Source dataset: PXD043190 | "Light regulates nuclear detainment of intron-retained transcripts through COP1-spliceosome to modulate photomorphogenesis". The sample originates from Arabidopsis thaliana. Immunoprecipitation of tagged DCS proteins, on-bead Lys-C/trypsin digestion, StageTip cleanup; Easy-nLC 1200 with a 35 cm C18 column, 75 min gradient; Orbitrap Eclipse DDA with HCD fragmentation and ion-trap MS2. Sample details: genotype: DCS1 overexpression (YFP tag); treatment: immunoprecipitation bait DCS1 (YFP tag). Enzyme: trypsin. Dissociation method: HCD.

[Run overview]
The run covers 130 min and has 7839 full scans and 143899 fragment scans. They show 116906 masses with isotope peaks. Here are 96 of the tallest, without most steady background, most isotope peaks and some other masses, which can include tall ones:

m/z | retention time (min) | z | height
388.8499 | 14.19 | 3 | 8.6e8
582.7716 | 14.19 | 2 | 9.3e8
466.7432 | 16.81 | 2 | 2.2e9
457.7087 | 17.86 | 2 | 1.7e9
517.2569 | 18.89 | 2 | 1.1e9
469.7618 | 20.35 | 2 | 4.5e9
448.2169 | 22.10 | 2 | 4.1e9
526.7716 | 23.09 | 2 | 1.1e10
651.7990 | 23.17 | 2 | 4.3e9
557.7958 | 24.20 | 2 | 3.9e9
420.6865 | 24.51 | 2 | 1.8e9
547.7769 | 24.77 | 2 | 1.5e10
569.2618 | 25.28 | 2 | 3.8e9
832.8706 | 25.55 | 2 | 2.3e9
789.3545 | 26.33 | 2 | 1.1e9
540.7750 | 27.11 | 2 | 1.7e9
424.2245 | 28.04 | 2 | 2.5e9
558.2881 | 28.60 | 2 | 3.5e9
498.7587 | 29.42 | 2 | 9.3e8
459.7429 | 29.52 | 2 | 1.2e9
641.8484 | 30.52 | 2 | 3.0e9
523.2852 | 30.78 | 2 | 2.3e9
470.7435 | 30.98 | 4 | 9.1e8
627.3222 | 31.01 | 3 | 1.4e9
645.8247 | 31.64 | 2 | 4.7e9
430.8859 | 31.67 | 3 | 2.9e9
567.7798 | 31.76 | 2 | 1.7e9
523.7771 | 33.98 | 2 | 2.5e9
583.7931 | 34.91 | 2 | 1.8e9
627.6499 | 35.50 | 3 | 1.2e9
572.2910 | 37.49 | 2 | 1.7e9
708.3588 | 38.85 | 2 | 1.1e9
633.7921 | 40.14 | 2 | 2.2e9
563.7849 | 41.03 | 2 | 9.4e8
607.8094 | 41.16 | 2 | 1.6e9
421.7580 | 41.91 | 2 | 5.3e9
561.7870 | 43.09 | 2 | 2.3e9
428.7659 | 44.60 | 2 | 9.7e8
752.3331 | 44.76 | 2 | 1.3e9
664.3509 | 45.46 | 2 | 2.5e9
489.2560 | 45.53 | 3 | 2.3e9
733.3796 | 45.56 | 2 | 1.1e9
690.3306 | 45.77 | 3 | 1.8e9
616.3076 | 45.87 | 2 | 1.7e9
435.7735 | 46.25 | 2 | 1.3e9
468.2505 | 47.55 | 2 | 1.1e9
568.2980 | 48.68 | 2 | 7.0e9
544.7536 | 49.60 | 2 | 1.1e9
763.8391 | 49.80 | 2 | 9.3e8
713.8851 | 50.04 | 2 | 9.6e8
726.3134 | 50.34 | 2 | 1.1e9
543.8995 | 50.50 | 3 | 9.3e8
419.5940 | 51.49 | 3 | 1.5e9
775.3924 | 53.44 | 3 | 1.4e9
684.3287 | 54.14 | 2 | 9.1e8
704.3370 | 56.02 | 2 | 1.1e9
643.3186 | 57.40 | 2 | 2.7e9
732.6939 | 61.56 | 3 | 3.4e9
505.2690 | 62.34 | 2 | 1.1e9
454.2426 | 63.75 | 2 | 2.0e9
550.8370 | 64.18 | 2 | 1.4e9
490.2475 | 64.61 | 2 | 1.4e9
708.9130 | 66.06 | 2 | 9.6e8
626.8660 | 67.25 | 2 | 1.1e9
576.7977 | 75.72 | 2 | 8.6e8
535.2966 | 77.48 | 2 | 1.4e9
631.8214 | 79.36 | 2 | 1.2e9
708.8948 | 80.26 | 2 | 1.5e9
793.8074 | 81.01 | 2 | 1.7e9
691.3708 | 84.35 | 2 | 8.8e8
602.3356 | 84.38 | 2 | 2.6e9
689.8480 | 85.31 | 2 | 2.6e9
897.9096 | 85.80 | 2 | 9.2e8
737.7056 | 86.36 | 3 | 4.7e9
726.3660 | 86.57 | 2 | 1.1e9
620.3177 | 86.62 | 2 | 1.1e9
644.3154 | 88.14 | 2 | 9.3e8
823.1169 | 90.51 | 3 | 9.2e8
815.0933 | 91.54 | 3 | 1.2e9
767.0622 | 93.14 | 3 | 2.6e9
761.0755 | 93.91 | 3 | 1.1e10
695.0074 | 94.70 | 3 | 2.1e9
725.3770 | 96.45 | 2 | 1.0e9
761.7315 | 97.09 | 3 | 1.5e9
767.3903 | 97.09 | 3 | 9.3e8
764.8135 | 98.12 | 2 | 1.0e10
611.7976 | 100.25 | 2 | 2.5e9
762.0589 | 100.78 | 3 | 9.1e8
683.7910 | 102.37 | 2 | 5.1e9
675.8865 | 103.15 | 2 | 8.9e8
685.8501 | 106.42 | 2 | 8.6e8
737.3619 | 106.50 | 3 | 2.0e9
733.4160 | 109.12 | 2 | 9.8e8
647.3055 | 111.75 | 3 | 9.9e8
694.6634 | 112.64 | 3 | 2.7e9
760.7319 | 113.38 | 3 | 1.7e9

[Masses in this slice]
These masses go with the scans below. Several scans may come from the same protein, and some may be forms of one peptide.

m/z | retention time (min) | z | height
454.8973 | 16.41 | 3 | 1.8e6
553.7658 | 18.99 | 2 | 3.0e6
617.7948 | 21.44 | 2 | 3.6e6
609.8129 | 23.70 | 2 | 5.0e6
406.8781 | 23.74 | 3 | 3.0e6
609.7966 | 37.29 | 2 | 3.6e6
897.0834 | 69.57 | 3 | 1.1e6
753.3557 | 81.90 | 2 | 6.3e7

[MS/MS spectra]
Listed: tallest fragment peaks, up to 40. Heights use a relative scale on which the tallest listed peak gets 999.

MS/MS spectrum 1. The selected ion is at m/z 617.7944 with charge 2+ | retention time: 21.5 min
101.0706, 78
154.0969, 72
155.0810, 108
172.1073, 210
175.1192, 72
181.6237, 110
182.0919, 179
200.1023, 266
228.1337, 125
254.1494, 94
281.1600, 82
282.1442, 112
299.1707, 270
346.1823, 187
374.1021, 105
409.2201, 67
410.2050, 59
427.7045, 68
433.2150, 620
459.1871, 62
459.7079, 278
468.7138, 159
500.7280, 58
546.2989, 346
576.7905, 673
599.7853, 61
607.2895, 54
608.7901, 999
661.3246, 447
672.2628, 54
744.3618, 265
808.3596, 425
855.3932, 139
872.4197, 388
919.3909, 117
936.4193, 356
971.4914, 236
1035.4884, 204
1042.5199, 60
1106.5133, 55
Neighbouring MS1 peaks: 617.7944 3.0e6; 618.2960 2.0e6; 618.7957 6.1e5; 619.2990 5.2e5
Fragment annotation:
175.1192 y1
346.1823 y3
433.2150 y4
546.2989 y5
661.3246 y6
808.3596 y7
936.4193 y8
468.7138 y8^2+
1035.4884 y9
200.1023 b2
299.1707 b3
744.3618 y7-64
872.4197 y8-64
919.3909 y8-17
459.7079 y8-18^2+
971.4914 y9-64
1042.5199 y10-64
182.0919 b2-18
281.1600 b3-18
282.1442 b3-17
409.2201 b4-18
410.2050 b4-17
672.2628 b6-17
101.0706 a1
172.1073 a2
608.7901 precursor-18^2+
228.1337 internal VQ
Top hit: QAVQM(+15.99)DISGNR
Certainty: 0.99
From: Small ribosomal subunit protein eS7y (RPS7B, Q9M885)

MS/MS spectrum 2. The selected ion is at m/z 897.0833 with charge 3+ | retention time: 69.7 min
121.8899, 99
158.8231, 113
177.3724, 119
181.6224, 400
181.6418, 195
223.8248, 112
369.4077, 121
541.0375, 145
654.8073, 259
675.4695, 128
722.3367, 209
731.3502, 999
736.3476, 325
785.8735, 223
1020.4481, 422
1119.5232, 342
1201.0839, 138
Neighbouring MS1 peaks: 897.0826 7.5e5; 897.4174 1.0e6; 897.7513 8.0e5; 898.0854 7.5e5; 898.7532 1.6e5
Fragment annotation:
731.3502 y6
1020.4481 y9
1119.5232 y10
654.8073 b12^2+
736.3476 b13^2+
785.8735 b14^2+
Top hit: KEEAIEHLGADDYVVSSDPAEMQR
Certainty: 0.60
From: Cinnamyl alcohol dehydrogenase 4 (CAD4, P48523), if the peptide is right

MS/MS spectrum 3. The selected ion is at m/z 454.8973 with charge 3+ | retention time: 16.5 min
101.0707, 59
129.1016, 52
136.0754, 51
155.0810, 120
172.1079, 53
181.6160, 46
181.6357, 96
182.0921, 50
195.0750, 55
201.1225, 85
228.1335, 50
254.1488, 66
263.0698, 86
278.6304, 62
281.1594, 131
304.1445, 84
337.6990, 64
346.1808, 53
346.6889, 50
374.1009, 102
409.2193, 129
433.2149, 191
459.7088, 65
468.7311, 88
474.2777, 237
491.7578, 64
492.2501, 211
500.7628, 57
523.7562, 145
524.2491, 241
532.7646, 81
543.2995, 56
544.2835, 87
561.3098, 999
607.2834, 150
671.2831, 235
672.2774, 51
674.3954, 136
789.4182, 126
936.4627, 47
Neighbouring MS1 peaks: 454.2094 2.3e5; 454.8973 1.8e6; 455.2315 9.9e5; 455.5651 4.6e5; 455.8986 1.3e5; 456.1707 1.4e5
Against scan 1, this peptide measures about 128.10 Da heavier. Moved by the same mass: that scan's y3 to 474.2777 (y4 here), y4 to 561.3098 (y5 here), y5 to 674.3954 (y6 here), y6 to 789.4182 (y7 here), y7 to 936.4627 (y8 here).
Fragment annotation:
474.2777 y4
561.3098 y5
281.1594 y5^2+
674.3954 y6
337.6990 y6^2+
789.4182 y7
936.4627 y8
468.7311 y8^2+
532.7646 y9^2+
129.1016 y1-18
543.2995 y5-18
544.2835 y5-17
500.7628 y9-64^2+
523.7562 y9-18^2+
524.2491 y9-17^2+
182.0921 b2-18
409.2193 b4-18
671.2831 b6-18
672.2774 b6-17
101.0707 a1
172.1079 a2
201.1225 internal IS
228.1335 internal VQ
263.0698 internal M(+15.99)D
Top hit: QAVQM(+15.99)DISGNRK
Certainty: 0.99
From: Small ribosomal subunit protein eS7y (RPS7B, Q9M885)

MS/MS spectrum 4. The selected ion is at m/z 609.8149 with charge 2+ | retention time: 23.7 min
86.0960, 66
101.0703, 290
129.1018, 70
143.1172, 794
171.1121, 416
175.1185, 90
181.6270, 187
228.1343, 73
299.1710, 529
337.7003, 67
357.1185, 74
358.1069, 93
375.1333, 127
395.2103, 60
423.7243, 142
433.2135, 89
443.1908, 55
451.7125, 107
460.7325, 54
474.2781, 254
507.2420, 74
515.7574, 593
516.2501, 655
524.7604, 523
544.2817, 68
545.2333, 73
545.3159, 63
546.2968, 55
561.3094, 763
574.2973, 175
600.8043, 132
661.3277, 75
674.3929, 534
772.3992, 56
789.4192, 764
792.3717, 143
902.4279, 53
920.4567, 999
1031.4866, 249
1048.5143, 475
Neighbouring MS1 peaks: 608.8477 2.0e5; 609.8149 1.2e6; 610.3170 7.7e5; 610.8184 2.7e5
Relative to scan 3, this peptide measures about 144.05 Da lighter. Recurring here: that scan's y4, y5, y6, y6^2+ and y7. Moved by the same mass, divided by the ion's charge: scan 3's y9^2+ to 460.7325 (y8^2+ here).
Fragment annotation:
474.2781 y4
561.3094 y5
674.3929 y6
337.7003 y6^2+
789.4192 y7
395.2103 y7^2+
920.4567 y8
460.7325 y8^2+
1048.5143 y9
524.7604 y9^2+
574.2973 y10^2+
171.1121 b2
299.1710 b3
545.2333 b5
129.1018 y1-18
544.2817 y5-17
772.3992 y7-17
1031.4866 y9-17
515.7574 y9-18^2+
516.2501 y9-17^2+
143.1172 a2
600.8043 precursor-18^2+
228.1343 internal VQ
375.1333 internal QMD
86.0960 Imm-L/I
101.0703 Imm-Q
Top hit: AVQMDISGNRK
Certainty: 0.99
From: Small ribosomal subunit protein eS7y (RPS7B, Q9M885)

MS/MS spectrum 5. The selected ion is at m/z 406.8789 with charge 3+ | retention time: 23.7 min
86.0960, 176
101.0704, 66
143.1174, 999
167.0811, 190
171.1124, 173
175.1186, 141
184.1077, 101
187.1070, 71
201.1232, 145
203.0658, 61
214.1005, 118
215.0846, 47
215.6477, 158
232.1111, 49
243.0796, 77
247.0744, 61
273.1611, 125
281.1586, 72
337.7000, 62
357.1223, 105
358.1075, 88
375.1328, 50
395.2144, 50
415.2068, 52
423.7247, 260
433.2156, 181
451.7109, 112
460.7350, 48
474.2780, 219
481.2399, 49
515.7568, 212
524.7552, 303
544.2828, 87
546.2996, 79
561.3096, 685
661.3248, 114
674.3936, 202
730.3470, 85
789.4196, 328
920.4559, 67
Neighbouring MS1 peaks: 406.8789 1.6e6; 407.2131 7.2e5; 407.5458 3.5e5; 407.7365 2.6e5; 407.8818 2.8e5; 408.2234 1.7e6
The same neutral mass as scan 4, in a different charge state and at about the same time. Shared peaks include that scan's y4, y5, y6, y6^2+, y7, y7^2+, y8 and y8^2+.
Fragment annotation:
474.2780 y4
561.3096 y5
281.1586 y5^2+
674.3936 y6
337.7000 y6^2+
789.4196 y7
395.2144 y7^2+
920.4559 y8
460.7350 y8^2+
171.1124 b2
544.2828 y5-17
515.7568 y9-18^2+
143.1174 a2
201.1232 internal IS
247.0744 internal MD
375.1328 internal QMD
415.2068 internal SGNR
86.0960 Imm-L/I
101.0704 Imm-Q
Top hit: AVQMDISGNRK
Certainty: 0.99
From: Small ribosomal subunit protein eS7y (RPS7B, Q9M885)

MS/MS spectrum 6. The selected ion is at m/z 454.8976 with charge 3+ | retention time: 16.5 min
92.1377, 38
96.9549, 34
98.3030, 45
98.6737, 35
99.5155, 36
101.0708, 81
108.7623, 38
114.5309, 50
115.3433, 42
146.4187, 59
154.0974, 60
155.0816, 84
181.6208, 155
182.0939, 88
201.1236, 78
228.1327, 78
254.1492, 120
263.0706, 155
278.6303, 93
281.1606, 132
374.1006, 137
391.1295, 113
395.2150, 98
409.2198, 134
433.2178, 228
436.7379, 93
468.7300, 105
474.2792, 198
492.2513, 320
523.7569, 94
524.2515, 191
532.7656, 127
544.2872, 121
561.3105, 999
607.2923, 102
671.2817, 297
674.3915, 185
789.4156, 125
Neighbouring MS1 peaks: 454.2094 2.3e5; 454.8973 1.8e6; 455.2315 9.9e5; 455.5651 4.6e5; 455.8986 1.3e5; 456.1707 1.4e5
The same precursor as scan 3 and at about the same time. Recurring here: that scan's y4, y5, y5^2+, y6, y7, y8^2+ and y9^2+.
Fragment annotation:
474.2792 y4
561.3105 y5
281.1606 y5^2+
674.3915 y6
789.4156 y7
395.2150 y7^2+
468.7300 y8^2+
532.7656 y9^2+
544.2872 y5-17
523.7569 y9-18^2+
524.2515 y9-17^2+
182.0939 b2-18
409.2198 b4-18
671.2817 b6-18
101.0708 a1
201.1236 internal IS
228.1327 internal VQ
263.0706 internal M(+15.99)D
391.1295 internal QM(+15.99)D
Top hit: QAVQM(+15.99)DISGNRK
Certainty: 0.99
From: Small ribosomal subunit protein eS7y (RPS7B, Q9M885)

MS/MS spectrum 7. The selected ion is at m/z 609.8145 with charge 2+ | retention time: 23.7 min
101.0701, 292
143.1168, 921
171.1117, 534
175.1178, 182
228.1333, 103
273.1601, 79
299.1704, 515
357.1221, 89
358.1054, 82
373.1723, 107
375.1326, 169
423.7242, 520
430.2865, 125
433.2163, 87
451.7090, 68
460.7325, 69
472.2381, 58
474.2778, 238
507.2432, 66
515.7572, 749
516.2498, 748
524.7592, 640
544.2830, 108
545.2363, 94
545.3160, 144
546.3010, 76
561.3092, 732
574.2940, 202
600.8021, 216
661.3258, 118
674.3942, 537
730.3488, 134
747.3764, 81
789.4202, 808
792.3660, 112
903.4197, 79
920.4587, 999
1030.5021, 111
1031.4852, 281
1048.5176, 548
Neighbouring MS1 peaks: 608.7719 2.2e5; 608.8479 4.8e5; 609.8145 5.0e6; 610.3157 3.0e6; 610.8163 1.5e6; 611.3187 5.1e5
The same neutral mass as scan 5, at another charge and at about the same time. Shared peaks include that scan's b2, y4, y5, y6, y7, y8 and y8^2+.
Fragment annotation:
474.2778 y4
561.3092 y5
674.3942 y6
789.4202 y7
920.4587 y8
460.7325 y8^2+
1048.5176 y9
524.7592 y9^2+
574.2940 y10^2+
171.1117 b2
299.1704 b3
545.2363 b5
544.2830 y5-17
1030.5021 y9-18
1031.4852 y9-17
515.7572 y9-18^2+
516.2498 y9-17^2+
143.1168 a2
600.8021 precursor-18^2+
228.1333 internal VQ
373.1723 internal DISG
375.1326 internal QMD
101.0701 Imm-Q
Top hit: AVQMDISGNRK
Certainty: 0.99
From: Small ribosomal subunit protein eS7y (RPS7B, Q9M885)

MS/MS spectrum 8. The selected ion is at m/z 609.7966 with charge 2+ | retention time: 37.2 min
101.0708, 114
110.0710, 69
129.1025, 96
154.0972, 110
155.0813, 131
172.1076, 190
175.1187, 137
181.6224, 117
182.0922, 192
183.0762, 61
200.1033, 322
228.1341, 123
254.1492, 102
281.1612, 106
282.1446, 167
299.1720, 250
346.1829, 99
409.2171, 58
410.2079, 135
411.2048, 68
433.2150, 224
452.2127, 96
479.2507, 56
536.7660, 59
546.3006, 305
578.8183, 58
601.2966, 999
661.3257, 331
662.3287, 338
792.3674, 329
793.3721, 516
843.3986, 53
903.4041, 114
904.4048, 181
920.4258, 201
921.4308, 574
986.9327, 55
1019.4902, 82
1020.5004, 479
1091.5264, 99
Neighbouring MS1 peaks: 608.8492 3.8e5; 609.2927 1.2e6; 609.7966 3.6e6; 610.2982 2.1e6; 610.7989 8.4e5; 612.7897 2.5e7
Compared with scan 1, the neutral mass is about 16.00 Da lighter. The peaks in common include that scan's b2, b3, y1, y3, y4, y5 and y6. Shifted by that mass: that scan's y7 to 792.3674, y8 to 920.4258, y9 to 1019.4902.
Fragment annotation:
175.1187 y1
346.1829 y3
433.2150 y4
546.3006 y5
661.3257 y6
792.3674 y7
920.4258 y8
1019.4902 y9
200.1033 b2
299.1720 b3
903.4041 y8-17
536.7660 y10-18^2+
182.0922 b2-18
183.0762 b2-17
281.1612 b3-18
282.1446 b3-17
409.2171 b4-18
410.2079 b4-17
101.0708 a1
172.1076 a2
228.1341 internal VQ
Top hit: QAVQMDISGNR
Certainty: 0.99
From: Small ribosomal subunit protein eS7y (RPS7B, Q9M885)

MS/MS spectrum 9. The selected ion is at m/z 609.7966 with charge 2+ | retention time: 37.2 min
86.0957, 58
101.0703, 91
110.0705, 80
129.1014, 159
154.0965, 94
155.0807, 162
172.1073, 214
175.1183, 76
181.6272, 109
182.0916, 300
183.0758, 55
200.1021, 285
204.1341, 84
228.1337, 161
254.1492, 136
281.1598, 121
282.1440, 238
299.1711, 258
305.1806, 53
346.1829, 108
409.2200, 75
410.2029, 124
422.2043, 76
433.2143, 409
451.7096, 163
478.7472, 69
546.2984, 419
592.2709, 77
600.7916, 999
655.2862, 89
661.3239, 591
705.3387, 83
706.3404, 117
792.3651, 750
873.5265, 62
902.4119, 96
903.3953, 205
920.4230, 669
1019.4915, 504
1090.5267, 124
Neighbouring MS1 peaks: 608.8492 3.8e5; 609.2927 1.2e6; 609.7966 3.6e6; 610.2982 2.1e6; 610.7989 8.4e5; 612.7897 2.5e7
Same precursor as scan 8 and at about the same time. Shared peaks include that scan's y1, y3, y4, y5, y6, y7, y8 and y9.
Fragment annotation:
175.1183 y1
346.1829 y3
433.2143 y4
546.2984 y5
661.3239 y6
792.3651 y7
920.4230 y8
1019.4915 y9
1090.5267 y10
200.1021 b2
299.1711 b3
902.4119 y8-18
903.3953 y8-17
451.7096 y8-18^2+
182.0916 b2-18
183.0758 b2-17
281.1598 b3-18
282.1440 b3-17
409.2200 b4-18
410.2029 b4-17
655.2862 b6-18
101.0703 a1
172.1073 a2
600.7916 precursor-18^2+
228.1337 internal VQ
86.0957 Imm-L/I
Top hit: QAVQMDISGNR
Certainty: 0.99
From: Small ribosomal subunit protein eS7y (RPS7B, Q9M885)

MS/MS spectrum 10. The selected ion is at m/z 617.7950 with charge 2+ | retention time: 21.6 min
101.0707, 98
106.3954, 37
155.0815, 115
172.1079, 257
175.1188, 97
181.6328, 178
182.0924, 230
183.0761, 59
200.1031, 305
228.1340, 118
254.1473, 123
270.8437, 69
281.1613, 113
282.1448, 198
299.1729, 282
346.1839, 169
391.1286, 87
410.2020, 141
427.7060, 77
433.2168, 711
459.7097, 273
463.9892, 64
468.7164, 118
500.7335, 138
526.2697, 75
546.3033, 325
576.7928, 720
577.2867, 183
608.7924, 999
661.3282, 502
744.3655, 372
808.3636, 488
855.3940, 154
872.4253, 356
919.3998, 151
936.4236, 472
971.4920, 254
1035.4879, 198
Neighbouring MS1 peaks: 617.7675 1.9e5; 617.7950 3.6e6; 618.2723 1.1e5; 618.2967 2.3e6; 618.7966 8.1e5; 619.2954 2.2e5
Same precursor as scan 1 and at about the same time. The peaks in common include that scan's y3, y4, y5, y6, y7, y8, y8^2+ and y9.
Fragment annotation:
175.1188 y1
346.1839 y3
433.2168 y4
546.3033 y5
661.3282 y6
808.3636 y7
936.4236 y8
468.7164 y8^2+
1035.4879 y9
200.1031 b2
299.1729 b3
744.3655 y7-64
872.4253 y8-64
919.3998 y8-17
459.7097 y8-18^2+
971.4920 y9-64
182.0924 b2-18
183.0761 b2-17
281.1613 b3-18
282.1448 b3-17
410.2020 b4-17
101.0707 a1
172.1079 a2
608.7924 precursor-18^2+
228.1340 internal VQ
391.1286 internal QM(+15.99)D
Top hit: QAVQM(+15.99)DISGNR
Certainty: 0.99
From: Small ribosomal subunit protein eS7y (RPS7B, Q9M885)

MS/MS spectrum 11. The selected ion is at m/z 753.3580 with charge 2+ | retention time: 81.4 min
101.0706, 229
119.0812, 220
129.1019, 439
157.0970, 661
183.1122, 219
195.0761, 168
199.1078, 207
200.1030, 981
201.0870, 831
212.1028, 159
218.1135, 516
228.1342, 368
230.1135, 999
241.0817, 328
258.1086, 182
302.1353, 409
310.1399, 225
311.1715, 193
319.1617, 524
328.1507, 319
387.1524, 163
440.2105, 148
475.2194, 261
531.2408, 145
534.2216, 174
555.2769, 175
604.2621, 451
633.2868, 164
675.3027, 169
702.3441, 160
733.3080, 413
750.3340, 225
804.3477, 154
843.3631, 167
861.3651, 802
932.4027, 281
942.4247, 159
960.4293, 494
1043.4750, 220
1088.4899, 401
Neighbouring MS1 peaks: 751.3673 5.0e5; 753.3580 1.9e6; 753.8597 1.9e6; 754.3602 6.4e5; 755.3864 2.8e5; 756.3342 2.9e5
Fragment annotation:
218.1135 y2
319.1617 y3
157.0970 b2
228.1342 b3
555.2769 b6
702.3441 b7
960.4293 b9
1088.4899 b10
200.1030 y2-18
201.0870 y2-17
302.1353 y3-17
942.4247 b9-18
129.1019 a2
310.1399 internal PTE-18
328.1507 internal PTE
387.1524 internal EEQ
475.2194 internal PTEF
534.2216 internal FEEQ
604.2621 internal PTEFE
733.3080 internal PTEFEE
101.0706 Imm-Q
Top hit: GVAPTEFEEQVTQA
Certainty: 0.99
From: Small ribosomal subunit protein eS7y (RPS7B, Q9M885)

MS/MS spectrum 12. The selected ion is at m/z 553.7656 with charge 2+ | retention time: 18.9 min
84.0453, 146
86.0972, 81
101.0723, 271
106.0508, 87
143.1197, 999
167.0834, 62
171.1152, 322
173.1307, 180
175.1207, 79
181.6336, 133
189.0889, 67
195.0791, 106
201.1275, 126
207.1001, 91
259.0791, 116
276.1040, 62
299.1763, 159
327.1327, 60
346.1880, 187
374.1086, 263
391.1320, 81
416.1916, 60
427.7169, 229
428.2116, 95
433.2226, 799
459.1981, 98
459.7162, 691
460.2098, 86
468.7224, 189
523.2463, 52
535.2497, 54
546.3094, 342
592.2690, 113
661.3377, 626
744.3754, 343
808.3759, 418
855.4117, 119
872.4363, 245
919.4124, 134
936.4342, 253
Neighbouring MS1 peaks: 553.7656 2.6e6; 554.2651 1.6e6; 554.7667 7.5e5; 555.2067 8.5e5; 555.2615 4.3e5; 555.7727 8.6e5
Against scan 1, this peptide measures about 128.06 Da lighter. Recurring here: scan 1's y1, y3, y4, y5, y6, y7, y8 and y8^2+. Moved by the same mass: that scan's b3 to 171.1152 (b2 here).
Fragment annotation:
175.1207 y1
346.1880 y3
433.2226 y4
546.3094 y5
661.3377 y6
808.3759 y7
936.4342 y8
468.7224 y8^2+
171.1152 b2
299.1763 b3
416.1916 y4-17
744.3754 y7-64
872.4363 y8-64
919.4124 y8-17
459.7162 y8-18^2+
460.2098 y8-17^2+
143.1197 a2
173.1307 internal IS-28
201.1275 internal IS
276.1040 internal QM(+15.99)
391.1320 internal QM(+15.99)D
84.0453 Imm-Q-17
86.0972 Imm-L/I
101.0723 Imm-Q
Top hit: AVQM(+15.99)DISGNR
Certainty: 0.99
From: Small ribosomal subunit protein eS7y (RPS7B, Q9M885)

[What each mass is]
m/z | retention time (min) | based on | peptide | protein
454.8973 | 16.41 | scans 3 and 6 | QAVQM(+15.99)DISGNRK | RPS7B
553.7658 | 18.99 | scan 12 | AVQM(+15.99)DISGNR | RPS7B
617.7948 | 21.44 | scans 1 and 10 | QAVQM(+15.99)DISGNR | RPS7B
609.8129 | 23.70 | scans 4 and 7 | AVQMDISGNRK | RPS7B
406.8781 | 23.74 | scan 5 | AVQMDISGNRK | RPS7B
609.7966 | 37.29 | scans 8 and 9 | QAVQMDISGNR | RPS7B
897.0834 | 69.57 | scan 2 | KEEAIEHLGADDYVVSSDPAEMQR (uncertain) | CAD4, if the peptide is right
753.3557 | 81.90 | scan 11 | GVAPTEFEEQVTQA | RPS7B

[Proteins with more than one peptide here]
- Scans 1, 3, 4, 5, 6, 7, 8, 9, 10, 11 and 12: 5 peptides of Small ribosomal subunit protein eS7y (RPS7B, Q9M885). These scans cover residues 13-26 and 48-59 of its 191 residues.